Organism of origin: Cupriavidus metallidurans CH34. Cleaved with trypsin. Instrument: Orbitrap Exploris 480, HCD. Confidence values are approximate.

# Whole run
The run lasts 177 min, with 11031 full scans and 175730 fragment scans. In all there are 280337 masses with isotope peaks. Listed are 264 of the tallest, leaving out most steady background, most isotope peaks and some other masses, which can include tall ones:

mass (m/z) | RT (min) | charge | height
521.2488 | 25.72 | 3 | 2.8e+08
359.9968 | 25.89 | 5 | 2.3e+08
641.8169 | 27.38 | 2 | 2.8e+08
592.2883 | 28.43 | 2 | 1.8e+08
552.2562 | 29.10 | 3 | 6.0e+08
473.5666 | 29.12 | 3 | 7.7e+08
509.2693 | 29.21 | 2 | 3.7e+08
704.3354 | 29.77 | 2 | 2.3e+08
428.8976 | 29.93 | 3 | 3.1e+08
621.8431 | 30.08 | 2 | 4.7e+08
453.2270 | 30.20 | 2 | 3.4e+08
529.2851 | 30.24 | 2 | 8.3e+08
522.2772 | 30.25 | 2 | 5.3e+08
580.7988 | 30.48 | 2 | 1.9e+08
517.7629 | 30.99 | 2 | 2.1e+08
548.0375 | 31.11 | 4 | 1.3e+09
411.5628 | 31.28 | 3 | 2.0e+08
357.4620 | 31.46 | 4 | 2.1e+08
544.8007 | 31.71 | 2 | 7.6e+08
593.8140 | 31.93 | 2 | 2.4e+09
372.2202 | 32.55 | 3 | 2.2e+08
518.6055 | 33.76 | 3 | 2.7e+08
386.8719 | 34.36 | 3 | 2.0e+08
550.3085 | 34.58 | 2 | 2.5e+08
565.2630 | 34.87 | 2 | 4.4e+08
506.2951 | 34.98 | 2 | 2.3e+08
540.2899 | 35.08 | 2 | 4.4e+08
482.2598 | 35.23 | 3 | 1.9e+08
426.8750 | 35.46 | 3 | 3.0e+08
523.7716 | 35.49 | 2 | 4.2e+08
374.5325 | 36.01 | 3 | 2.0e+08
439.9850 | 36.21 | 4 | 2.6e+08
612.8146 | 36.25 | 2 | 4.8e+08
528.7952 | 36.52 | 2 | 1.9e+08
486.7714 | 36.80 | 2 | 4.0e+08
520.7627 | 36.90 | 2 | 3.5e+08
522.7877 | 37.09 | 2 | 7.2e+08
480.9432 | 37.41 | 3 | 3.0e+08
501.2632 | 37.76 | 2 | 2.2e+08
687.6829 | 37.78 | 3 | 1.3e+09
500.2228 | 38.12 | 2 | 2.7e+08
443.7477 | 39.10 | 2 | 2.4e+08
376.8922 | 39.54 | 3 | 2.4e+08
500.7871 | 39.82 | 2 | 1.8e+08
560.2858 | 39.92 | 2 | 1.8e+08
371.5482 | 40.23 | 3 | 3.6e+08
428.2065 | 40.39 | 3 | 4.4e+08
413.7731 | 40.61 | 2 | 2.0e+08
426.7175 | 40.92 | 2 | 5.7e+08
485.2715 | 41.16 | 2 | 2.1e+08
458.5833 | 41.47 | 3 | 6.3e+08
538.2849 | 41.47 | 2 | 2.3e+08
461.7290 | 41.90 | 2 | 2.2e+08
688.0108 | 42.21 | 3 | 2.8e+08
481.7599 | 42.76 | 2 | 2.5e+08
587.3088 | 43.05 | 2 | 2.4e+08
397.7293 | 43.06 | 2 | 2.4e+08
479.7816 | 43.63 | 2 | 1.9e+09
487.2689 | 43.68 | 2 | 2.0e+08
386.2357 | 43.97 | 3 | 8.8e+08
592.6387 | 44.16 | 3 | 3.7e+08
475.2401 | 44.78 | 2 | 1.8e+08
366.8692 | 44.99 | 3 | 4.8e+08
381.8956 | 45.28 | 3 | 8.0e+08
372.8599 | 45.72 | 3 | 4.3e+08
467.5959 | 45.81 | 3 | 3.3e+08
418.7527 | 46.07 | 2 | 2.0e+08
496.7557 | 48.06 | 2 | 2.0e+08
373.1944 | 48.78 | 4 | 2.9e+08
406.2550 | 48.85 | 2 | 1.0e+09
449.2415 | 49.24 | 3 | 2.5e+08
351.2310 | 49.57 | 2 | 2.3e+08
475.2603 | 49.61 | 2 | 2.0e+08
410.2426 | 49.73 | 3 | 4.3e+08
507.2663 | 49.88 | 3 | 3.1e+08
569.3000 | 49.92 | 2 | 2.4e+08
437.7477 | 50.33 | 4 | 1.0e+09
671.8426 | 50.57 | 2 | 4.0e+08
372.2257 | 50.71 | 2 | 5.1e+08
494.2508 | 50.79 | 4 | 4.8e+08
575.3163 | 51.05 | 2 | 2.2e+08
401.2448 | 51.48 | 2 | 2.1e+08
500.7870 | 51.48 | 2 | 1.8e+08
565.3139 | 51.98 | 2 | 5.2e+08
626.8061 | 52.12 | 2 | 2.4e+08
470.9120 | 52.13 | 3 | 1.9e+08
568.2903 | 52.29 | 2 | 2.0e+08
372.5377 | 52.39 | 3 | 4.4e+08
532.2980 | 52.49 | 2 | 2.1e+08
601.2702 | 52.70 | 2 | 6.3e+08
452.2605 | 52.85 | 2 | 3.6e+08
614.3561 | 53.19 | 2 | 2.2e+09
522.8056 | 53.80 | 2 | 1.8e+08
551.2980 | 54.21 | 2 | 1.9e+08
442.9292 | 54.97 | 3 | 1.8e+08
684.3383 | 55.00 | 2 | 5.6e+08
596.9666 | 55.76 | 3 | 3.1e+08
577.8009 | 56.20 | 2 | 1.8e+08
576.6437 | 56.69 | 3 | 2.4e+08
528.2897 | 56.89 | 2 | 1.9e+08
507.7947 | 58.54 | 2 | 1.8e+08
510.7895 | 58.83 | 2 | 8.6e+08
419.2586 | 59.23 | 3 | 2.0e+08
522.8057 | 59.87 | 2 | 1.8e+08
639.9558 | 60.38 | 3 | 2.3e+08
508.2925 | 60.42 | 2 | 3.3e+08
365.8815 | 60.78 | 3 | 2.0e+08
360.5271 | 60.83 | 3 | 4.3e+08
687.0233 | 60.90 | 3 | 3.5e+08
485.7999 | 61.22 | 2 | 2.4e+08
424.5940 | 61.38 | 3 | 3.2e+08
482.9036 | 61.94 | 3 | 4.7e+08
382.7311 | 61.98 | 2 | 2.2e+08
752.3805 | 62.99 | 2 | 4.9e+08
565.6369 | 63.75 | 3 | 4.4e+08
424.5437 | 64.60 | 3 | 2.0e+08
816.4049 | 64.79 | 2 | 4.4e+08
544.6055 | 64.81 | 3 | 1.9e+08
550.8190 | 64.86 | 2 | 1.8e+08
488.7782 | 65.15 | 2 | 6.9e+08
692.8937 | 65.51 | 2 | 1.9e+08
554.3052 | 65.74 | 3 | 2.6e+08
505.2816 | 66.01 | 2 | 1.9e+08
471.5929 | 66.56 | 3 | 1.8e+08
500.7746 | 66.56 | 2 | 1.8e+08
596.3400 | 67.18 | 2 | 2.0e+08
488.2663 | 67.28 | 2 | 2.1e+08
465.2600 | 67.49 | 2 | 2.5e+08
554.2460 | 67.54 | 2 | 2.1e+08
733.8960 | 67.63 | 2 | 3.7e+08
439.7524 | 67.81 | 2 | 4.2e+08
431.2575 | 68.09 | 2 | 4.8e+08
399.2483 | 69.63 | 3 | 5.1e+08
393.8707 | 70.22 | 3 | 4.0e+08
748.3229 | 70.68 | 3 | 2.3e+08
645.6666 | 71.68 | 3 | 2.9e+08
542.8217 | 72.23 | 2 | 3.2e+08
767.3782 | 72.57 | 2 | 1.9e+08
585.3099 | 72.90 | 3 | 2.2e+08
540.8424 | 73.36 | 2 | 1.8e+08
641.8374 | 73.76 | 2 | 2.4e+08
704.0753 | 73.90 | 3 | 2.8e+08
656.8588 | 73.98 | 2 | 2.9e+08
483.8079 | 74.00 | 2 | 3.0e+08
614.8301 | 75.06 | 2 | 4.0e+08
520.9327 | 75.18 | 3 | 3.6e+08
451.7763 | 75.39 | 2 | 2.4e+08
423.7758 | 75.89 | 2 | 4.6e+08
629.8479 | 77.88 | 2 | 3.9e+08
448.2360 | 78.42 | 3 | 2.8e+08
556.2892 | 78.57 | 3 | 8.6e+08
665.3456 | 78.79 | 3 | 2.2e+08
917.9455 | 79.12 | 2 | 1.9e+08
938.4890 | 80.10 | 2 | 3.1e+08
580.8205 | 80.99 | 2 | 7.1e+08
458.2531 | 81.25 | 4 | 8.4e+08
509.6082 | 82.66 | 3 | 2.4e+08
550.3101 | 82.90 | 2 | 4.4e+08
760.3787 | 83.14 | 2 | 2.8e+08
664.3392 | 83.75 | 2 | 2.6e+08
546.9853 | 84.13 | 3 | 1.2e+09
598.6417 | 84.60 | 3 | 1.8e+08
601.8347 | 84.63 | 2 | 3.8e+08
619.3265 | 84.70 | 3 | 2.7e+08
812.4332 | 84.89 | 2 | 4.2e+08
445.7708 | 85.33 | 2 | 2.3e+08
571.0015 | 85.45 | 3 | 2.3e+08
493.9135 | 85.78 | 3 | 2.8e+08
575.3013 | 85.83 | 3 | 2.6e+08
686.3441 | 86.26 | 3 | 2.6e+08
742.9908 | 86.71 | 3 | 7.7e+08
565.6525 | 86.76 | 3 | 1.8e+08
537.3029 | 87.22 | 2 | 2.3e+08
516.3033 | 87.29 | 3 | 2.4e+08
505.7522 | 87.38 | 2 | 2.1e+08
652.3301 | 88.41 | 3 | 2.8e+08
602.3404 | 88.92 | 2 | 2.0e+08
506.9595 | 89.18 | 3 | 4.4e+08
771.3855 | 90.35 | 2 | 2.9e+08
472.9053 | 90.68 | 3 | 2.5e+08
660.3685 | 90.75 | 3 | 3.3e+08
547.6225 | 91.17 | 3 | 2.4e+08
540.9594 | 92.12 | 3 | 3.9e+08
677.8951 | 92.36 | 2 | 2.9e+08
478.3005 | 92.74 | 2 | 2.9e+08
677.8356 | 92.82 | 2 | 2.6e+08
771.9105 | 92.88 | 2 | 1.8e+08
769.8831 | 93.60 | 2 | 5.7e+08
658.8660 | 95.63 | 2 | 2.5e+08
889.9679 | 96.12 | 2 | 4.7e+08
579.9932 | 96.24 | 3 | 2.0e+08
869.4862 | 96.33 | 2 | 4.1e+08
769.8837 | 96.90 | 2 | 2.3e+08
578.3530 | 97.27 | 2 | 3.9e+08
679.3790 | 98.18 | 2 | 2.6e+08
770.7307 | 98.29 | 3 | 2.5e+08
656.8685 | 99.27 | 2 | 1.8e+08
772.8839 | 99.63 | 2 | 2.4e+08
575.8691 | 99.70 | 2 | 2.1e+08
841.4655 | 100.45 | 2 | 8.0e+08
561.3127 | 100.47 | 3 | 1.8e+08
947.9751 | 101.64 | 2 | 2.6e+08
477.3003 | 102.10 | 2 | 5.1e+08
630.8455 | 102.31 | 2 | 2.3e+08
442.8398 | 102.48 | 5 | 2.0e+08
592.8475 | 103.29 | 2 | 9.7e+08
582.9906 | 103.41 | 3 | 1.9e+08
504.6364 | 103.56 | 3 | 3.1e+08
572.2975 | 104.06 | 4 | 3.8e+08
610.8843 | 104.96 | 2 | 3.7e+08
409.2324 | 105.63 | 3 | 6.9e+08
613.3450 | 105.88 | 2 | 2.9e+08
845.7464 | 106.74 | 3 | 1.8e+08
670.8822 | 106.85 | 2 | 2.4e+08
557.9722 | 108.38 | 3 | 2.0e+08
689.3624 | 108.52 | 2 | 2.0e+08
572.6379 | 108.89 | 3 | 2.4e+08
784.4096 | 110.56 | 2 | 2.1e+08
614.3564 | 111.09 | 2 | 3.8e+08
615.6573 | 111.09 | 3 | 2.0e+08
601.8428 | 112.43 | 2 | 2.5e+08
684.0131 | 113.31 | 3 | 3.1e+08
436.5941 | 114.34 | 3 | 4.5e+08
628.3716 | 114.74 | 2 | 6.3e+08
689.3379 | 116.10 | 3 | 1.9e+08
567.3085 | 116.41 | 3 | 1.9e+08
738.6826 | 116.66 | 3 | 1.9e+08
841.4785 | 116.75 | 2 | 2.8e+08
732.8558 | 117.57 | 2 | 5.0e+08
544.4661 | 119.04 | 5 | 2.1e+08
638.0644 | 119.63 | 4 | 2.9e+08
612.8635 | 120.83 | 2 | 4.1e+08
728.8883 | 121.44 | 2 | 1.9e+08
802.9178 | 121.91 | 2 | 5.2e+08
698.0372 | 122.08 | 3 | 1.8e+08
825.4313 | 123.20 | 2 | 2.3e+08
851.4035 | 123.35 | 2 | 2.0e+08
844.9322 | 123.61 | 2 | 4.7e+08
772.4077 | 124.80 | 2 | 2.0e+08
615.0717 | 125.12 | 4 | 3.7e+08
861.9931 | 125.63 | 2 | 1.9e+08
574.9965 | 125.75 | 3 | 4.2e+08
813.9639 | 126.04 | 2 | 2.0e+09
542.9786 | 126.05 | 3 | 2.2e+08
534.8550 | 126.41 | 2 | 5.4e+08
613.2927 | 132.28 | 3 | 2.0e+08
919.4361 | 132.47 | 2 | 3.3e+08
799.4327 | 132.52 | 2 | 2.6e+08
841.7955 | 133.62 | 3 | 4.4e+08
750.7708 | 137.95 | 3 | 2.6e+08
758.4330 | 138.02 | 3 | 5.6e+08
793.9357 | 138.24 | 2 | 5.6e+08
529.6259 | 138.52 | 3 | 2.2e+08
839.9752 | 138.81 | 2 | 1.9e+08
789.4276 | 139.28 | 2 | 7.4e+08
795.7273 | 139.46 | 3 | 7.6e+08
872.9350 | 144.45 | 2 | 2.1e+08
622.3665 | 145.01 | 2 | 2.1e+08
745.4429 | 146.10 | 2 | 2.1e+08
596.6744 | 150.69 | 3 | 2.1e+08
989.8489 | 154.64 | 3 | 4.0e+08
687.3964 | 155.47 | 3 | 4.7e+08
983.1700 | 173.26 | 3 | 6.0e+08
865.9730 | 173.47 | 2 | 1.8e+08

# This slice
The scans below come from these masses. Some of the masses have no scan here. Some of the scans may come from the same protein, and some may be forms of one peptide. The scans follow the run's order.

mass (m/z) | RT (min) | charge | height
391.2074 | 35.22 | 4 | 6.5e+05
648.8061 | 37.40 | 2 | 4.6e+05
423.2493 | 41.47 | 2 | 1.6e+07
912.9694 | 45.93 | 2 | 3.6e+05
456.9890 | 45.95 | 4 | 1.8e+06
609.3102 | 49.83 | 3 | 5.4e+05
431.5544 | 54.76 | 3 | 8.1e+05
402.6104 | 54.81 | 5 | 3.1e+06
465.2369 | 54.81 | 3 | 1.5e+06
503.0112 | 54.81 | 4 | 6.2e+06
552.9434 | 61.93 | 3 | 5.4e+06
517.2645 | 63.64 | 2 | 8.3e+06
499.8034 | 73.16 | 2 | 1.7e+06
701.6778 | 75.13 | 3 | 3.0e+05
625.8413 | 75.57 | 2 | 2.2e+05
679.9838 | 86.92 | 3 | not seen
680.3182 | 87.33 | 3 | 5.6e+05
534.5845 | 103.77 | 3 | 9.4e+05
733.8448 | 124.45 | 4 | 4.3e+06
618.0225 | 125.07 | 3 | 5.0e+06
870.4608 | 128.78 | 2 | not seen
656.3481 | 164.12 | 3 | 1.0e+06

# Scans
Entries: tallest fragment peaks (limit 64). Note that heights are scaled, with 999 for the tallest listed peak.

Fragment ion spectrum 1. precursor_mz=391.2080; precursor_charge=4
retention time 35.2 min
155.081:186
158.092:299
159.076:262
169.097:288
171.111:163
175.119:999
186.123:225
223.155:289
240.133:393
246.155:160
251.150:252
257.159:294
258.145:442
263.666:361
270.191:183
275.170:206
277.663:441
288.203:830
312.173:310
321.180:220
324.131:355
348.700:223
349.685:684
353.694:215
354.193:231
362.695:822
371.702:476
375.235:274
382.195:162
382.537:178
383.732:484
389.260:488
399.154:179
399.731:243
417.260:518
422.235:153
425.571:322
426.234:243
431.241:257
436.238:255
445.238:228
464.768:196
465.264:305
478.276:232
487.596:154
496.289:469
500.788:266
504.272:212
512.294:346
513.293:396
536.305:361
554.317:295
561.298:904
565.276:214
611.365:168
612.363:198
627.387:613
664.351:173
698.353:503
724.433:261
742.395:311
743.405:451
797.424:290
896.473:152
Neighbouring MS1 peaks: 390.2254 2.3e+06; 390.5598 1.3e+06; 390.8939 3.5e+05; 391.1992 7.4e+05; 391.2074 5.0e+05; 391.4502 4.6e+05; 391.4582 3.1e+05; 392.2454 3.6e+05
Candidate peptides: {"TGEHLQVVHGDITR": "99%"}
Protein: Macro domain-containing protein (Rmet_1844, Q1LMA3)
Ion assignments: 158.092 is y1-NH3, 159.076 is b2, 175.119 is y1, 186.123 is y3-H2O^2, 324.131 is internal GEH, 349.685 is y6^2, 425.571 is y11^3, 478.276 is internal HLQV, 487.596 is y13^3, 504.272 is y4, 561.298 is y5, 698.353 is y6, 797.424 is y7

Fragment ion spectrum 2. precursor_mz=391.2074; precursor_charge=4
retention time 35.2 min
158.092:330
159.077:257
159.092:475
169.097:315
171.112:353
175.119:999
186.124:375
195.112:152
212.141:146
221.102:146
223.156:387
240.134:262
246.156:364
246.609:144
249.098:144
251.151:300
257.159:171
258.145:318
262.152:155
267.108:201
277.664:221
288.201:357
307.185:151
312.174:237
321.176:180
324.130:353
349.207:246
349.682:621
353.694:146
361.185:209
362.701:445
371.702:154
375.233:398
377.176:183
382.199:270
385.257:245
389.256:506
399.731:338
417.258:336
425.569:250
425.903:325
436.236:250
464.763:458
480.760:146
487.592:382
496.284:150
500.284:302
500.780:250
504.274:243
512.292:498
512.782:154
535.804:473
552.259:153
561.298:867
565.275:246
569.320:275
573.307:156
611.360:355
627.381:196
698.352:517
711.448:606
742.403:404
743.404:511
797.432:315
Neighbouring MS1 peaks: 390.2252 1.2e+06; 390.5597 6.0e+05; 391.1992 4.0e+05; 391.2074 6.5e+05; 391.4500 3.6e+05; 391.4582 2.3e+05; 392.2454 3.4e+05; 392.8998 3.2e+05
The same precursor as scan 1 and at about the same time. The peaks in common include scan 1's y1, y4, y5, y6, y6^2, y7, y11^3 and y13^3.
Candidate peptides: {"TGEHLQVVHGDITR": "99%"}
Protein: Macro domain-containing protein (Rmet_1844, Q1LMA3)
Ion assignments: 158.092 is y1-NH3, 159.077 is b2, 175.119 is y1, 186.124 is y3-H2O^2, 324.130 is internal GEH, 349.682 is y6^2, 389.256 is y3, 425.569 is y11^3, 425.903 is y11^3 isotope, 487.592 is y13^3, 504.274 is y4, 512.782 is y9^2, 561.298 is y5, 569.320 is y10^2, 698.352 is y6, 797.432 is y7

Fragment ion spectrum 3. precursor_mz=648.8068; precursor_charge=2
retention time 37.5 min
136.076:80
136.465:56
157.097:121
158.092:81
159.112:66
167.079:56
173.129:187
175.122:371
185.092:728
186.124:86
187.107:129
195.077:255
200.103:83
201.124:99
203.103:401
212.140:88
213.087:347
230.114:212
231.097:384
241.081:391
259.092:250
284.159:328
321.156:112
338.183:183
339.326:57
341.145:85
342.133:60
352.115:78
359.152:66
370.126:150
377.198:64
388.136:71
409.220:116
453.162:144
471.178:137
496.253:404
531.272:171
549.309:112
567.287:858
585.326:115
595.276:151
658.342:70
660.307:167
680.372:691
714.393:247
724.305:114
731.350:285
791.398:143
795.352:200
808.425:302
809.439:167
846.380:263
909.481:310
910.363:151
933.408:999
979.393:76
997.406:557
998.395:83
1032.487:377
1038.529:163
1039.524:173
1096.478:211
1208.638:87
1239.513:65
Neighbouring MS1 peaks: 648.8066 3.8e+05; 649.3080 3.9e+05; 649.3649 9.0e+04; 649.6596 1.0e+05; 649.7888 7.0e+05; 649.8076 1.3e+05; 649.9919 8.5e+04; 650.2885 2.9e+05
Candidate peptides: {"EEETQLASAYR": "99%"}
Protein: Macro domain-containing protein (Rmet_1844, Q1LMA3)
Ion assignments: 136.076 is Imm-Y, 158.092 is y1-NH3, 175.122 is y1, 230.114 is internal ASA, 231.097 is a2, 241.081 is b2-H2O, 259.092 is b2, 321.156 is y2-NH3, 338.183 is y2, 370.126 is b3-H2O, 388.136 is b3, 409.220 is y3, 471.178 is b4-H2O, 496.253 is y4, 567.287 is y5, 680.372 is y6, 791.398 is y7-NH3, 808.425 is y7, 909.481 is y8, 1038.529 is y9, 1039.524 is y9 isotope
Probably co-isolated: TTVSDAEAM[+15.9949]AMR/2 at m/z 649.79, with 203.103 is b2, 377.198 is y3, 795.352 is y7, 997.406 is y9, 1096.478 is y10

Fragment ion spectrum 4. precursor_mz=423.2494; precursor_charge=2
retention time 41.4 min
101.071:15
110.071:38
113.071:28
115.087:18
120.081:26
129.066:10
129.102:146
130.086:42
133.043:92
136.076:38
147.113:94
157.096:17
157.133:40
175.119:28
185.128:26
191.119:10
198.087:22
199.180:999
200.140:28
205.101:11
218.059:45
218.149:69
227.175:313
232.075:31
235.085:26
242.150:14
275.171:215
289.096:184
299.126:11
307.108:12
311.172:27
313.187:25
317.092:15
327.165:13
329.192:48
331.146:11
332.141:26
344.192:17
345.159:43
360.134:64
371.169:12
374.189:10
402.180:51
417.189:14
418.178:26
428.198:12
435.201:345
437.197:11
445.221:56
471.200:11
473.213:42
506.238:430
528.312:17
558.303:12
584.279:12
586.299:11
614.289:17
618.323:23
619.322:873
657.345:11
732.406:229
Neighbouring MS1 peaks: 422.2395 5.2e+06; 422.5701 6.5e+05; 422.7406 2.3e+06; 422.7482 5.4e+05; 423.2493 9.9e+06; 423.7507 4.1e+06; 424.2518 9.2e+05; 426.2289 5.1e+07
Candidate peptides: {"LLLAC[+57.0215]GAK": "99%"}
Protein: YCII-related domain-containing protein (Rmet_4679, Q1LE85)
Ion assignments: 101.071 is internal GA-CO, 129.066 is internal GA, 129.102 is y1-H2O, 130.086 is y1-NH3, 133.043 is Imm-C(cam), 147.113 is y1, 157.133 is internal LA-CO, 185.128 is internal LA, 199.180 is a2, 200.140 is y2-H2O, 218.059 is internal C[+57.0215]G, 218.149 is y2, 227.175 is b2, 232.075 is internal AC[+57.0215], 275.171 is y3, 289.096 is internal AC[+57.0215]G, 345.159 is internal LAC[+57.0215], 360.134 is internal AC[+57.0215]GA, 402.180 is internal LAC[+57.0215]G, 417.189 is y4-H2O, 418.178 is y4-NH3, 435.201 is y4, 506.238 is y5, 619.322 is y6, 732.406 is y7

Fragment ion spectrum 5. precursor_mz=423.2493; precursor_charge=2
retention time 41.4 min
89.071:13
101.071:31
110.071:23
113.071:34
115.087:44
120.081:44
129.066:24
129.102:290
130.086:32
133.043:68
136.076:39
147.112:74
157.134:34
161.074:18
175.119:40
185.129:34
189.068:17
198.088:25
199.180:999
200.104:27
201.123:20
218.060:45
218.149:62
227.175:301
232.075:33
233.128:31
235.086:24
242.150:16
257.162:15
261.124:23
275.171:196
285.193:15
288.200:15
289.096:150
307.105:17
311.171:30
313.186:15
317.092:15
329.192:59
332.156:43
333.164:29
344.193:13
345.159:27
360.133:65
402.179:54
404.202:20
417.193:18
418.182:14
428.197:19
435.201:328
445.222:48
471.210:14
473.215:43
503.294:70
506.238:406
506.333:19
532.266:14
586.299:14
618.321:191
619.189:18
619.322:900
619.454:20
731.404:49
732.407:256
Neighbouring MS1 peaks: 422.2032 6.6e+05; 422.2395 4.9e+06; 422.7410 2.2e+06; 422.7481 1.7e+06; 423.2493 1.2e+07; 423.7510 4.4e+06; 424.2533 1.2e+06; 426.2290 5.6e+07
The same precursor as scan 4 and at about the same time. Recurring here: scan 4's b2, y1, y2, y3, y4, y5, y6 and y7.
Candidate peptides: {"LLLAC[+57.0215]GAK": "99%"}
Protein: YCII-related domain-containing protein (Rmet_4679, Q1LE85)
Ion assignments: 101.071 is internal GA-CO, 129.066 is internal GA, 129.102 is y1-H2O, 130.086 is y1-NH3, 133.043 is Imm-C(cam), 147.112 is y1, 157.134 is internal LA-CO, 185.129 is internal LA, 199.180 is a2, 201.123 is y2-NH3, 218.060 is internal C[+57.0215]G, 218.149 is y2, 227.175 is b2, 232.075 is internal AC[+57.0215], 257.162 is y3-H2O, 275.171 is y3, 289.096 is internal AC[+57.0215]G, 345.159 is internal LAC[+57.0215], 360.133 is internal AC[+57.0215]GA, 402.179 is internal LAC[+57.0215]G, 417.193 is y4-H2O, 435.201 is y4, 506.238 is y5, 619.322 is y6, 732.407 is y7

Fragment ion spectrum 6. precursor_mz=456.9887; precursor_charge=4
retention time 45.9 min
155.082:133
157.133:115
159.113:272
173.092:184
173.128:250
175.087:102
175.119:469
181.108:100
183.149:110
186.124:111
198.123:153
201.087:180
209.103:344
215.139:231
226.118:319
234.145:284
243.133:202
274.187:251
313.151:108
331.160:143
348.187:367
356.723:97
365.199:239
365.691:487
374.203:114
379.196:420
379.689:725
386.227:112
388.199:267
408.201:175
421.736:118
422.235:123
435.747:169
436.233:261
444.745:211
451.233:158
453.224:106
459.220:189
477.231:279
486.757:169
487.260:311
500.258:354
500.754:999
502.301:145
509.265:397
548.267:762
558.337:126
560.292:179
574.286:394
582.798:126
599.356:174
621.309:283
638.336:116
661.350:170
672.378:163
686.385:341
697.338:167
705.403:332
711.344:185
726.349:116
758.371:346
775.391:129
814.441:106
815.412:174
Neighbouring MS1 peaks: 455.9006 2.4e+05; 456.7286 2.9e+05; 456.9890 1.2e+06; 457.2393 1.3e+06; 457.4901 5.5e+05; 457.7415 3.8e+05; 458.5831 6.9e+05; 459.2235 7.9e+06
Candidate peptides: {"QANRPAHLEFLAENSK": "99%"}
Protein: YCII-related domain-containing protein (Rmet_4679, Q1LE85)
Ion assignments: 173.092 is internal AE-CO, 181.108 is internal AH-CO, 201.087 is internal AE, 209.103 is internal AH, 215.139 is internal LE-CO, 234.145 is y2, 243.133 is internal LE, 331.160 is y3-NH3, 348.187 is y3, 379.196 is b7-H2O^2, 379.689 is b7-NH3^2, 388.199 is b7^2, 436.233 is b8-NH3^2, 444.745 is b8^2, 451.233 is internal AHLE, 453.224 is b4-NH3, 459.220 is y4-H2O, 477.231 is y4, 500.258 is b9-H2O^2, 500.754 is b9-NH3^2, 509.265 is b9^2, 548.267 is y5, 574.286 is b10-NH3^2, 582.798 is b10^2, 621.309 is b6-NH3, 638.336 is b6, 661.350 is y6, 758.371 is b7-NH3, 775.391 is b7

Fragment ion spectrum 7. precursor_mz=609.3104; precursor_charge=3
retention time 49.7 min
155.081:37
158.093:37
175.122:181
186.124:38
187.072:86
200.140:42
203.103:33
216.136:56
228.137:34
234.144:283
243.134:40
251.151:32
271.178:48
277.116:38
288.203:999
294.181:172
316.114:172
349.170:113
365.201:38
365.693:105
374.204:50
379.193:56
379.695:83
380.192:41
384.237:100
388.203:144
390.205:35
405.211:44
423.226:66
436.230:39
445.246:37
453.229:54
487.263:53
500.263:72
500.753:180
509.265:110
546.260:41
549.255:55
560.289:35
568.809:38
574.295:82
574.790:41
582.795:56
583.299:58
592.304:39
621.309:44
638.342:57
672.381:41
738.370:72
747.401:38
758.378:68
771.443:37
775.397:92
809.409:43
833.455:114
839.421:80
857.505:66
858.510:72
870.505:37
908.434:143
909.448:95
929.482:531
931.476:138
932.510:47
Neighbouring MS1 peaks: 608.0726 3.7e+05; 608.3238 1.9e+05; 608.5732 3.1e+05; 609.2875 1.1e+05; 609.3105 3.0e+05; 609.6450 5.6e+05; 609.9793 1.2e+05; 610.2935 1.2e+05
Against scan 6, this peptide measures about 0.98 Da heavier. The peaks in common include that scan's b6, b7, b7^2, b9^2, b10^2 and y2. Shifted by that mass: scan 6's y3 to 349.170, y5 to 549.255.
Candidate peptides: {"QANRPAHLEFLAEN[+0.9840]SK": "80%"}
Protein: YCII-related domain-containing protein (Rmet_4679, Q1LE85), if the peptide is right
Ion assignments: 216.136 is y2-H2O, 234.144 is y2, 316.114 is internal AEN[+0.9840], 349.170 is y3, 379.193 is b7-H2O^2, 379.695 is b7-NH3^2, 380.192 is internal HLE, 388.203 is b7^2, 390.205 is internal LEF, 405.211 is y7^2, 436.230 is b8-NH3^2, 453.229 is b4-NH3, 500.263 is b9-H2O^2, 500.753 is b9-NH3^2, 509.265 is b9^2, 549.255 is y5, 574.295 is b10-NH3^2, 582.795 is b10^2, 583.299 is b10^2 isotope, 621.309 is b6-NH3, 638.342 is b6, 747.401 is a7, 758.378 is b7-NH3, 775.397 is b7, 809.409 is y7

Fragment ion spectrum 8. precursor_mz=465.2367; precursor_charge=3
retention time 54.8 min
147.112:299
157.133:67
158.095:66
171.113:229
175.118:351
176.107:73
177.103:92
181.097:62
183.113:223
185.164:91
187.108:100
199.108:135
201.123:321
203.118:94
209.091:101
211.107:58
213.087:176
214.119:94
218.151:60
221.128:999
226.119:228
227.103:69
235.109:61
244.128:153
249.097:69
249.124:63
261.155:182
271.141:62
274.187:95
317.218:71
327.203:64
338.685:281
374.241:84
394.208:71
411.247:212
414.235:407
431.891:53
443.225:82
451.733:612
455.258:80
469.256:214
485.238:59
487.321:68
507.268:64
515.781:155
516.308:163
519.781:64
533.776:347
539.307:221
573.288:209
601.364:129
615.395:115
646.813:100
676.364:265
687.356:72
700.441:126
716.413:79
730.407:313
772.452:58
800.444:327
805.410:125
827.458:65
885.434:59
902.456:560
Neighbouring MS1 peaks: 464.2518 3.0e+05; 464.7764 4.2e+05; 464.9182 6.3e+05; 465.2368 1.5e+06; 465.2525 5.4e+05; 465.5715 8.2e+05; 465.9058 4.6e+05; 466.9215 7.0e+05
Candidate peptides: {"TFDKPEHQHVR": "99%"}
Protein: YCII-related domain-containing protein (Rmet_4679, Q1LE85)
Ion assignments: 158.095 is y1-NH3, 175.118 is y1, 199.108 is internal PE-CO, 209.091 is internal PE-H2O, 221.128 is a2, 227.103 is internal PE, 244.128 is internal DK, 249.124 is b2, 274.187 is y2, 338.685 is y5^2, 394.208 is y6-H2O^2, 411.247 is y3, 443.225 is y7-NH3^2, 451.733 is y7^2, 507.268 is y8-NH3^2, 515.781 is y8^2, 539.307 is y4, 573.288 is y9^2, 676.364 is y5, 805.410 is y6, 885.434 is y7-NH3, 902.456 is y7

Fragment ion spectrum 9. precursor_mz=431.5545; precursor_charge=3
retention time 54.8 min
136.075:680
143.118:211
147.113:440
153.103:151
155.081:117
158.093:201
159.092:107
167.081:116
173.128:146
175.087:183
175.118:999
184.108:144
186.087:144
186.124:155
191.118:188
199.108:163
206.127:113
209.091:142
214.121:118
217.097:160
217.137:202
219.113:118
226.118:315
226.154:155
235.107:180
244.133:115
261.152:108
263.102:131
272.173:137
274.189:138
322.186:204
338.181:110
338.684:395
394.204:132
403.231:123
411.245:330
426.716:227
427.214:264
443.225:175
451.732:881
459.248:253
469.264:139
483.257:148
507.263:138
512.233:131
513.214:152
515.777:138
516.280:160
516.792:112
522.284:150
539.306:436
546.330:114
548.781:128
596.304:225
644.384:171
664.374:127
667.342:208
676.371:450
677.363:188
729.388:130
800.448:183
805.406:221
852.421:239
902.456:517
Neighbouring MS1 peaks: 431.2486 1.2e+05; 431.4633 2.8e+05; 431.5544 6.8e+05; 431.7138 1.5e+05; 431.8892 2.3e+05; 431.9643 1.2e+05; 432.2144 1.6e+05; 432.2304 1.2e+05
Compared with scan 8, the neutral mass is about 101.05 Da lighter. Recurring here: that scan's y3, y4, y5, y5^2, y6, y7, y7^2 and y8^2.
Candidate peptides: {"FDKPEHQHVR": "99%"}
Protein: YCII-related domain-containing protein (Rmet_4679, Q1LE85)
Ion assignments: 158.093 is y1-NH3, 175.118 is y1, 206.127 is y3^2, 226.154 is internal KP, 235.107 is a2, 263.102 is b2, 274.189 is y2, 338.684 is y5^2, 394.204 is y6-H2O^2, 411.245 is y3, 443.225 is y7-NH3^2, 451.732 is y7^2, 507.263 is y8-NH3^2, 515.777 is y8^2, 516.280 is y8^2 isotope, 522.284 is y4-NH3, 539.306 is y4, 676.371 is y5, 805.406 is y6, 902.456 is y7

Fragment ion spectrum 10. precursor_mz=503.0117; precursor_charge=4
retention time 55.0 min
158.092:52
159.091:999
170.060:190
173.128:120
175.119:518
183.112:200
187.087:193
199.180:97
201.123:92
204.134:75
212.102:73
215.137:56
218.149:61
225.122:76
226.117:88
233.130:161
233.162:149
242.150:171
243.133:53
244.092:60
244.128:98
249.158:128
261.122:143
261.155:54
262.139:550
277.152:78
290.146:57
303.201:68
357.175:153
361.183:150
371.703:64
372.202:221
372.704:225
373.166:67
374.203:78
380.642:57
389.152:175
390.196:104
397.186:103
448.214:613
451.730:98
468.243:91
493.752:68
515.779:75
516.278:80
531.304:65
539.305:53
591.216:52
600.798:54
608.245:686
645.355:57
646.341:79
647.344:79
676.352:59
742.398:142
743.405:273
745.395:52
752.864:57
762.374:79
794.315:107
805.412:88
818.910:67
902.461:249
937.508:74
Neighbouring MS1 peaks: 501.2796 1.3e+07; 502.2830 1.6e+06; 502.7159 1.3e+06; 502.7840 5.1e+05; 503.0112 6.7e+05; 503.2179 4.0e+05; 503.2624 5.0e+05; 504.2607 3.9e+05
Relative to scan 8, this peptide measures about 615.33 Da heavier. The two peak together, so the shorter may have broken off the longer in the ion source. The peaks in common include that scan's y1, y4, y5, y6, y7, y7^2 and y8^2.
Candidate peptides: {"PYLIETFDKPEHQHVR": "99%"}
Protein: YCII-related domain-containing protein (Rmet_4679, Q1LE85)
Ion assignments: 158.092 is y1-NH3, 175.119 is y1, 233.130 is a2, 261.122 is b2, 374.203 is b3, 451.730 is y7^2, 515.779 is y8^2, 516.278 is y8^2 isotope, 539.305 is y4, 676.352 is y5, 752.864 is y12-H2O^2, 805.412 is y6, 902.461 is y7

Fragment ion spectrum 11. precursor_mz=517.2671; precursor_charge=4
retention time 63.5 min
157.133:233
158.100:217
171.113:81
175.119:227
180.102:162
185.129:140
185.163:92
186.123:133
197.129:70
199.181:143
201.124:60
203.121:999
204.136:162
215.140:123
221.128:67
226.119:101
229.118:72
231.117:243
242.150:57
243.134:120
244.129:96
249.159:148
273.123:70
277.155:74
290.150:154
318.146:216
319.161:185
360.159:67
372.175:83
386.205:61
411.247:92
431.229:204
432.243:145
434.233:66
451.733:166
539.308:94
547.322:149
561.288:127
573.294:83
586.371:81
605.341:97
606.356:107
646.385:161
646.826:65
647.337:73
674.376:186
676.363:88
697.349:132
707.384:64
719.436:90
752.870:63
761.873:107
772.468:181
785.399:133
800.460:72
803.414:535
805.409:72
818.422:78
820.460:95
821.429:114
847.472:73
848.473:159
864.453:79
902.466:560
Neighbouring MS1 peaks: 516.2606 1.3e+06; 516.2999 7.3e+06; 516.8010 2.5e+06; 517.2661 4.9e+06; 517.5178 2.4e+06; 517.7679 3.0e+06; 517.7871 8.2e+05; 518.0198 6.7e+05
Against scan 10, the neutral mass is about 57.02 Da heavier. The peaks in common include that scan's y1, y4, y5, y6, y7 and y7^2. Moved by the same mass: that scan's b2 to 318.146, b3 to 431.229.
Candidate peptides: {"[+57.0215]-PYLIETFDKPEHQHVR": "70%"}
Protein: YCII-related domain-containing protein (Rmet_4679, Q1LE85), if the peptide is right
Ion assignments: 175.119 is y1, 290.150 is a2, 318.146 is b2, 411.247 is y3, 431.229 is b3, 451.733 is y7^2, 539.308 is y4, 573.294 is y9^2, 646.826 is y10^2, 676.363 is y5, 697.349 is y11^2, 752.870 is y12-H2O^2, 761.873 is y12^2, 805.409 is y6, 818.422 is y13^2, 902.466 is y7

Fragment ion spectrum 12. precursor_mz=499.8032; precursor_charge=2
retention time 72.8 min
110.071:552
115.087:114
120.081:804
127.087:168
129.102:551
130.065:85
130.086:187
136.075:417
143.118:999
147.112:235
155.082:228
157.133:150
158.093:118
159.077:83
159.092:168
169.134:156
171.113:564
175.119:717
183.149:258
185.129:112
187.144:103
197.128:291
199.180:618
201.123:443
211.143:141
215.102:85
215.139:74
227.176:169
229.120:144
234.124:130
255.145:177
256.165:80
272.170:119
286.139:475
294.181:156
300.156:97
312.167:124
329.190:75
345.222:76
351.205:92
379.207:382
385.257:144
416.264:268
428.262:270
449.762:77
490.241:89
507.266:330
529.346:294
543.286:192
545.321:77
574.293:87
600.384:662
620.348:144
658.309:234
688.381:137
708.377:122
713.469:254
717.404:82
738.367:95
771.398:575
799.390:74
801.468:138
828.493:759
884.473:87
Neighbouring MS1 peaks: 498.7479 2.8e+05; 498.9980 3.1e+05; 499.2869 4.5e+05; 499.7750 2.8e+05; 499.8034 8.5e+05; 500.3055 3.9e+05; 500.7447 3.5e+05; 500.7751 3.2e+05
Candidate peptides: {"AVDIAIAAVR": "99%"}
Protein: Macro domain-containing protein (Rmet_1844, Q1LMA3)
Ion assignments: 143.118 is a2, 158.093 is y1-NH3, 171.113 is b2, 175.119 is y1, 256.165 is internal AIA, 286.139 is b3, 300.156 is internal DIA, 345.222 is y3, 416.264 is y4, 529.346 is y5, 600.384 is y6, 713.469 is y7, 828.493 is y8

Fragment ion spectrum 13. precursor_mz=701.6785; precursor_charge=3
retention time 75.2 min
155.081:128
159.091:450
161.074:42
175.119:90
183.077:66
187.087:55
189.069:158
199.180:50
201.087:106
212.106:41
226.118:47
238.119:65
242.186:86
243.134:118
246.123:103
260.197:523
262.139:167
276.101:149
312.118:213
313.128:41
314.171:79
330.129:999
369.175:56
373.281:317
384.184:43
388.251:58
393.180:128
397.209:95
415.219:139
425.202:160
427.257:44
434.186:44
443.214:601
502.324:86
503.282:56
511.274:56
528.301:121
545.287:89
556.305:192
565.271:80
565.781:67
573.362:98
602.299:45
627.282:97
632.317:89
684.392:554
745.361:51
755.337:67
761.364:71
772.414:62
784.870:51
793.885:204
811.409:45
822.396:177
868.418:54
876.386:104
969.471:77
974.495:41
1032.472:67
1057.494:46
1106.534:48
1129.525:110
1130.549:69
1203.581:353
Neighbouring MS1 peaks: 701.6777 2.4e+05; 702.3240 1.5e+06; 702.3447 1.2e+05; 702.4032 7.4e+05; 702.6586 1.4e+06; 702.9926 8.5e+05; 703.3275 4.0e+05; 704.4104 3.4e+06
Candidate peptides: {"KVSVSDVGMAPGVDESPLC[+57.0215]R": "90%"}
Protein: Lipoprotein (Rmet_5386, Q1LC81)
Ion assignments: 175.119 is y1, 545.287 is y4, 565.271 is y10^2, 632.317 is y5, 761.364 is y6, 772.414 is b8, 876.386 is y7, 974.495 is b10, 1032.472 is y9, 1129.525 is y10
Probably co-isolated: MGSWGPGTQPHTIQAYMDK/3 at m/z 702.32, with 189.069 is b2, 262.139 is y2, 276.101 is b3, 393.180 is y3, 627.282 is y5, 755.337 is y6, 868.418 is y7, 969.471 is y8, 1106.534 is y9, 1203.581 is y10

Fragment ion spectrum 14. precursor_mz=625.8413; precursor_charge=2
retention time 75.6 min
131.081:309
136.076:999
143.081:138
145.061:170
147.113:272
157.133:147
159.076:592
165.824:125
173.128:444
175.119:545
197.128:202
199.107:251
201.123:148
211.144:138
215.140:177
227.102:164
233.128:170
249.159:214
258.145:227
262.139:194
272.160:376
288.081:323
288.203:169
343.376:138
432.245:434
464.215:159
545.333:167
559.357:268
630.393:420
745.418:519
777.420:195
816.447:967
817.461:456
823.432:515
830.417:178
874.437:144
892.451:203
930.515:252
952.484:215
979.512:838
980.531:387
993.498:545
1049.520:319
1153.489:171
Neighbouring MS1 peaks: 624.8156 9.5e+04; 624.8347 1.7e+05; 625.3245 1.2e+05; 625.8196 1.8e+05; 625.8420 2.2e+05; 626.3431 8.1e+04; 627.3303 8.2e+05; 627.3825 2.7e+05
Candidate peptides: {"SALYADAALTVR": "99%"}
Protein: Endoribonuclease YbeY (ybeY, Q1LR89)
Ion assignments: 131.081 is a2, 136.076 is Imm-Y, 143.081 is internal AA, 159.076 is b2, 173.128 is internal TV-CO, 175.119 is y1, 197.128 is internal LT-H2O, 201.123 is internal TV, 215.140 is internal LT, 272.160 is b3, 559.357 is y5, 630.393 is y6, 745.418 is y7, 816.447 is y8, 979.512 is y9
Probably co-isolated: SGLTDTMIGIDK/2 at m/z 625.82, with 145.061 is b2, 147.113 is y1, 258.145 is b3, 262.139 is y2, 432.245 is y4, 777.420 is y7, 993.498 is y9

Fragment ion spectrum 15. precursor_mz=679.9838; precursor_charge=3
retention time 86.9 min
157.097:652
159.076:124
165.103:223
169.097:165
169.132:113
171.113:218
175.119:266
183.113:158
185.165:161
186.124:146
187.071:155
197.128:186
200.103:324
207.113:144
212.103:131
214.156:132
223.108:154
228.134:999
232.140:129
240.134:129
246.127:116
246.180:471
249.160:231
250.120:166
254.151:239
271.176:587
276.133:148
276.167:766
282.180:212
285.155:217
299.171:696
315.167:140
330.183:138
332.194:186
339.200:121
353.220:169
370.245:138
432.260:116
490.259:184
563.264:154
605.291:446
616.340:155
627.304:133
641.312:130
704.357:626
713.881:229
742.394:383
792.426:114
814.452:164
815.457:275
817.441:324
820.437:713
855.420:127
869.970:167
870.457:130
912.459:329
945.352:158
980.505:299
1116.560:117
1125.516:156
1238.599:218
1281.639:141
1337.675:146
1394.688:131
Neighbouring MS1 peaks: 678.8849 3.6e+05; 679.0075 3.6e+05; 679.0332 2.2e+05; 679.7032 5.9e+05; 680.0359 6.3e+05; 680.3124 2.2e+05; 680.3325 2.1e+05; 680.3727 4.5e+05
Candidate peptides: {"LNDDGSDGGGGIYIVDVDTR": "90%"}
Protein: YCII-related domain-containing protein (Rmet_4679, Q1LE85)
Ion assignments: 175.119 is y1, 228.134 is b2, 276.167 is y2, 285.155 is internal GGGI, 315.167 is a3, 490.259 is y4, 605.291 is y5, 704.357 is y6, 817.441 is y7, 945.352 is b11, 980.505 is y8

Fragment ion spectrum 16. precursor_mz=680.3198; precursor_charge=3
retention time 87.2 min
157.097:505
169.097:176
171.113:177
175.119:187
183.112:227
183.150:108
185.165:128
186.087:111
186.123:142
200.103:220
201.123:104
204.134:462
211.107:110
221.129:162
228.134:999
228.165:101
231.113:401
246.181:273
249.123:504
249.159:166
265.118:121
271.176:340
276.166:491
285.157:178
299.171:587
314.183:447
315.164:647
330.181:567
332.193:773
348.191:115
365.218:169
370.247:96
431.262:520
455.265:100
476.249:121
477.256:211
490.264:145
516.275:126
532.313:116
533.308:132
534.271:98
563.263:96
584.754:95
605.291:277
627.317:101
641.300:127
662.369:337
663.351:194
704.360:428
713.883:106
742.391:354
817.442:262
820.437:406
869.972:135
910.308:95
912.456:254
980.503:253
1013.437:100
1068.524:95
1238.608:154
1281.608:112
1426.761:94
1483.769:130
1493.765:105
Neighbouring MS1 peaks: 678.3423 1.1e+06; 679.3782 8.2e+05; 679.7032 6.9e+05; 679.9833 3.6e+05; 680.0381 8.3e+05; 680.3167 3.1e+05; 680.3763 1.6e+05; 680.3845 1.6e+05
Candidate peptides: {"LNDDGSDGGGGIYIVDVDTR as its M+1 isotope": "90%"}
Protein: YCII-related domain-containing protein (Rmet_4679, Q1LE85)
Ion assignments: 175.119 is y1, 211.107 is b2-NH3, 228.134 is b2, 276.166 is y2, 285.157 is internal GGGI, 315.164 is a3, 490.264 is y4, 605.291 is y5, 704.360 is y6, 817.442 is y7, 980.503 is y8

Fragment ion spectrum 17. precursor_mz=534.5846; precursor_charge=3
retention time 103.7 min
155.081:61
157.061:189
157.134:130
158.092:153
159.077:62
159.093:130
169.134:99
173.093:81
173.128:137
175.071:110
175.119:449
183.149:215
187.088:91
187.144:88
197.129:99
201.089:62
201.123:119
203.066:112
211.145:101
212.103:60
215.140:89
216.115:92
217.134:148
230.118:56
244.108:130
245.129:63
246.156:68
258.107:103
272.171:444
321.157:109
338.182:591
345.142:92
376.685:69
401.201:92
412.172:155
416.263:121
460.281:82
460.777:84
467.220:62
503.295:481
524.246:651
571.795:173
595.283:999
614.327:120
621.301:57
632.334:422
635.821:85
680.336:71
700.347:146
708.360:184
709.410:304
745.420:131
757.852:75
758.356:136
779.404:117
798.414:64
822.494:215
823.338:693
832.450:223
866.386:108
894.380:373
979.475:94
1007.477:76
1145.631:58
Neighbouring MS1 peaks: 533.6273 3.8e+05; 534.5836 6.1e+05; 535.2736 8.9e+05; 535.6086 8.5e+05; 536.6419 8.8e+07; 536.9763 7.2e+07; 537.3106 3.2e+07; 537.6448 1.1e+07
Candidate peptides: {"[+42.0106]-MSAYDRGLAFSEGR": "30%"}
Protein: Probable membrane transporter protein (Rmet_3831, Q1LGM5), if the peptide is right
Ion assignments: 158.092 is y1-NH3, 175.119 is y1, 412.172 is b7^2, 595.283 is y5, 779.404 is y7, 823.338 is b7

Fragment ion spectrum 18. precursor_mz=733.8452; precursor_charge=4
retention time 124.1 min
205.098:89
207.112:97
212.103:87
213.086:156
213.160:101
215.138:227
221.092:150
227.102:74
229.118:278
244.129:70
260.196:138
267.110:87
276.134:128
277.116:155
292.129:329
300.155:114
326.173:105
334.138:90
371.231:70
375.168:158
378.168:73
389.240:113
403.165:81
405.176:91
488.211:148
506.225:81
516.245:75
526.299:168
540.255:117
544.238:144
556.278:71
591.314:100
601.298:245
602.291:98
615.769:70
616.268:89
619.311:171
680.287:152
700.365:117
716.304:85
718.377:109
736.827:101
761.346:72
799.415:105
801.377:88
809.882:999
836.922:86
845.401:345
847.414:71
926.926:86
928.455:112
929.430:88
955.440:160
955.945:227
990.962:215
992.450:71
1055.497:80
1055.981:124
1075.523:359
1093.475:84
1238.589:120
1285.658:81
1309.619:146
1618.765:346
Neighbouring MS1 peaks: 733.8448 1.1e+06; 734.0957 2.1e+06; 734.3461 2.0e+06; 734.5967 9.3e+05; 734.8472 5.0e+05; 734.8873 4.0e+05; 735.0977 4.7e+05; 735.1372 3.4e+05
Candidate peptides: no reliable match

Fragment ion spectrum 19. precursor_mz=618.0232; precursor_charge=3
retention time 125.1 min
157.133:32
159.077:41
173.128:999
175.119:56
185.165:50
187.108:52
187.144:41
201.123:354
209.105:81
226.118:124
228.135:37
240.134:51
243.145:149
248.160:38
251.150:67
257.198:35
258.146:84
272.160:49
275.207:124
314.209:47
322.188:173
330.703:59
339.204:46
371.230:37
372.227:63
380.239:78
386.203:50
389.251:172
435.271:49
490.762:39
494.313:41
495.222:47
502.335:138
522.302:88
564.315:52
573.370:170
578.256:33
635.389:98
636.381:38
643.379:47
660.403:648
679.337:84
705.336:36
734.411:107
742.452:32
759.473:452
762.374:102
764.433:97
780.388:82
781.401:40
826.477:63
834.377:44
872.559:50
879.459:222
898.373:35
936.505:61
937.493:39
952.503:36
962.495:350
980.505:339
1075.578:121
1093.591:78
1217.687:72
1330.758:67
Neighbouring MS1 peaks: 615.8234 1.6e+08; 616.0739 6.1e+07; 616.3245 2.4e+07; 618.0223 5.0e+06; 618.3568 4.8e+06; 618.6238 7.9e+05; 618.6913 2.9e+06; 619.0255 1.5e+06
Candidate peptides: no confident match

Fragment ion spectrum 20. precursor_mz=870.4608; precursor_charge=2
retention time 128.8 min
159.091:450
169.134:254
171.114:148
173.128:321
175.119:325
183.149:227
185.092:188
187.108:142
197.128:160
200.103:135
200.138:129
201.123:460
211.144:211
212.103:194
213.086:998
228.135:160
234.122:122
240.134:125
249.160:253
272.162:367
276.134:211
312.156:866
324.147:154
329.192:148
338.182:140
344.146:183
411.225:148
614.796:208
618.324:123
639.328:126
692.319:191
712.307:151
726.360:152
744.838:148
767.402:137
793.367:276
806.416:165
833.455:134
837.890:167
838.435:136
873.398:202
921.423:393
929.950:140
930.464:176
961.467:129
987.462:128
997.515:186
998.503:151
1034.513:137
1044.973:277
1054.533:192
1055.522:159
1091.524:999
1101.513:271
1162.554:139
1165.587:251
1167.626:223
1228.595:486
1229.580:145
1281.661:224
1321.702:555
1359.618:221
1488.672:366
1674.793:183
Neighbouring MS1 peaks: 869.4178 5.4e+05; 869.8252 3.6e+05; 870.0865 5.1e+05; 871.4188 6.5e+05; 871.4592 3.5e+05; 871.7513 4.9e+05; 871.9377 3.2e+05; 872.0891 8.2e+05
Candidate peptides: {"TVAFPNISTGIYGFPR": "70%"}
Protein: Macro domain-containing protein (Rmet_1844, Q1LMA3), if the peptide is right
Ion assignments: 173.128 is a2, 175.119 is y1, 201.123 is b2, 272.162 is b3, 639.328 is y5, 997.515 is y9, 1321.702 is b13

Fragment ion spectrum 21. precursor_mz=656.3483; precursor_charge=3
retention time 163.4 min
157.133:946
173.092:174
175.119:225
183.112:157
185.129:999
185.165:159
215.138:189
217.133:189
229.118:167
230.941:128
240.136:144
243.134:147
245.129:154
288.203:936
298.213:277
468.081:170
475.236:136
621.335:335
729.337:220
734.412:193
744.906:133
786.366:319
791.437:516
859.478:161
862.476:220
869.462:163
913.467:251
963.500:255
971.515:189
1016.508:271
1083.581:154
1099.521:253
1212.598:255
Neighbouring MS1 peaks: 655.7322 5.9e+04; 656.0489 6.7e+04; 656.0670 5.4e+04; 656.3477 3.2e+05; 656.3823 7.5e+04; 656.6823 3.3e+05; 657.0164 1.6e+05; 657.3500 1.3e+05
Candidate peptides: {"ALIEADPFFTAGLFADIR": "90%"}
Protein: YCII-related domain-containing protein (Rmet_4679, Q1LE85)
Ion assignments: 157.133 is a2, 173.092 is internal TA, 175.119 is y1, 185.129 is b2, 215.138 is internal IE-CO, 217.133 is internal PF-CO, 229.118 is internal DI, 243.134 is internal IE, 245.129 is internal PF, 288.203 is y2, 298.213 is b3, 621.335 is y5, 734.412 is y6, 791.437 is y7, 862.476 is y8

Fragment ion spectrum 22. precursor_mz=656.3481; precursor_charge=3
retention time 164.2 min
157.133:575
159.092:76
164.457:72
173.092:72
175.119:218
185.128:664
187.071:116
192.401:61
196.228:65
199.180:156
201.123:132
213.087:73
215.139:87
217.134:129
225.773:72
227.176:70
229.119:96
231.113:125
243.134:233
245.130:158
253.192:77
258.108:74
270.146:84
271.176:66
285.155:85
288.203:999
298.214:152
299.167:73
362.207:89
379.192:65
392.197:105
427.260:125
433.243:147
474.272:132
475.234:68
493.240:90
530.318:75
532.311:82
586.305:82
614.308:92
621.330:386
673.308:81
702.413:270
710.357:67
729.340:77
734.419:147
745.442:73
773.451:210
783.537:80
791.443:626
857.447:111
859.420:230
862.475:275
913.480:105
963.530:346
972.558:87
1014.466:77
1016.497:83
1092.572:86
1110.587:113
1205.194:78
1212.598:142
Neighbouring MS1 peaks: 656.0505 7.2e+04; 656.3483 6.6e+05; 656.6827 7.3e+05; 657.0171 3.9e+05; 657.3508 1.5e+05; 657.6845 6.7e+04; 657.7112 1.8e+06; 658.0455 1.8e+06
The same precursor as scan 21. Shared peaks include scan 21's b2, b3, y1, y2, y5, y6, y7 and y8.
Candidate peptides: {"ALIEADPFFTAGLFADIR": "99%"}
Protein: YCII-related domain-containing protein (Rmet_4679, Q1LE85)
Ion assignments: 157.133 is a2, 173.092 is internal TA, 175.119 is y1, 185.128 is b2, 187.071 is internal AD, 199.180 is internal LI-CO, 201.123 is internal DI-CO, 213.087 is internal DP, 215.139 is internal IE-CO, 217.134 is internal PF-CO, 227.176 is internal LI, 229.119 is internal DI, 243.134 is internal IE, 245.130 is internal PF, 271.176 is y2-NH3, 288.203 is y2, 298.214 is b3, 392.197 is internal PFF, 427.260 is b4, 474.272 is y4, 621.330 is y5, 734.419 is y6, 791.443 is y7, 857.447 is b8, 862.475 is y8, 963.530 is y9, 1092.572 is y10-H2O, 1110.587 is y10

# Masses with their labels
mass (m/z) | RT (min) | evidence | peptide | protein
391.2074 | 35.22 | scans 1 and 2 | TGEHLQVVHGDITR | Macro domain-containing protein (Q1LMA3)
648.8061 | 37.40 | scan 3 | EEETQLASAYR | Macro domain-containing protein (Q1LMA3)
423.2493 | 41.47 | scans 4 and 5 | LLLAC[+57.0215]GAK | YCII-related domain-containing protein (Q1LE85)
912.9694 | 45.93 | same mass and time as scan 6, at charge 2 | QANRPAHLEFLAENSK | YCII-related domain-containing protein (Q1LE85)
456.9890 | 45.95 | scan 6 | QANRPAHLEFLAENSK | YCII-related domain-containing protein (Q1LE85)
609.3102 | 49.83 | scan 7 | QANRPAHLEFLAEN[+0.9840]SK (uncertain) | YCII-related domain-containing protein (Q1LE85), if the peptide is right
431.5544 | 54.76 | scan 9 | FDKPEHQHVR | YCII-related domain-containing protein (Q1LE85)
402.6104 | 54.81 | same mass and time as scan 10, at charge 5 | PYLIETFDKPEHQHVR | YCII-related domain-containing protein (Q1LE85)
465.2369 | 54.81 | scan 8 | TFDKPEHQHVR | YCII-related domain-containing protein (Q1LE85)
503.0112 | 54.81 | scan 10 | PYLIETFDKPEHQHVR | YCII-related domain-containing protein (Q1LE85)
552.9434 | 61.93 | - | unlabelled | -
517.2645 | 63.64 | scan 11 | [+57.0215]-PYLIETFDKPEHQHVR (uncertain) | YCII-related domain-containing protein (Q1LE85), if the peptide is right
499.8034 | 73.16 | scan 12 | AVDIAIAAVR | Macro domain-containing protein (Q1LMA3)
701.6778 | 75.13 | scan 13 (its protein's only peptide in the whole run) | KVSVSDVGMAPGVDESPLC[+57.0215]R | Lipoprotein (Q1LC81) (rests on one peptide)
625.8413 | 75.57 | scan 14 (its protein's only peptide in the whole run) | SALYADAALTVR | ybeY (rests on one peptide)
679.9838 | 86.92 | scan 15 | LNDDGSDGGGGIYIVDVDTR | YCII-related domain-containing protein (Q1LE85)
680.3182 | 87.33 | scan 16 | LNDDGSDGGGGIYIVDVDTR as its M+1 isotope | YCII-related domain-containing protein (Q1LE85)
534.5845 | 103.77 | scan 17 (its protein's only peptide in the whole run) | [+42.0106]-MSAYDRGLAFSEGR (only a guess) | Probable membrane transporter protein (Q1LGM5), if the peptide is right (rests on one peptide)
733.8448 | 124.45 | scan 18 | unlabelled | -
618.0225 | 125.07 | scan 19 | unlabelled | -
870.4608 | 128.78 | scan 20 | TVAFPNISTGIYGFPR (uncertain) | Macro domain-containing protein (Q1LMA3), if the peptide is right
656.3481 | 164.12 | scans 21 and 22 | ALIEADPFFTAGLFADIR | YCII-related domain-containing protein (Q1LE85)

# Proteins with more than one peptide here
- Scans 1, 2, 3 and 12: 3 peptides of Macro domain-containing protein (Rmet_1844, Q1LMA3). These scans cover residues 2-15, 93-103 and 134-143 of its 173 residues. Scan 20 may belong here too.
- Scans 4, 5, 6, 8, 9, 10, 15, 16, 21 and 22: 7 peptides of YCII-related domain-containing protein (Rmet_4679, Q1LE85). These scans cover residues 2-61 and 66-83 of its 98 residues. Scans 7 and 11 may belong here too.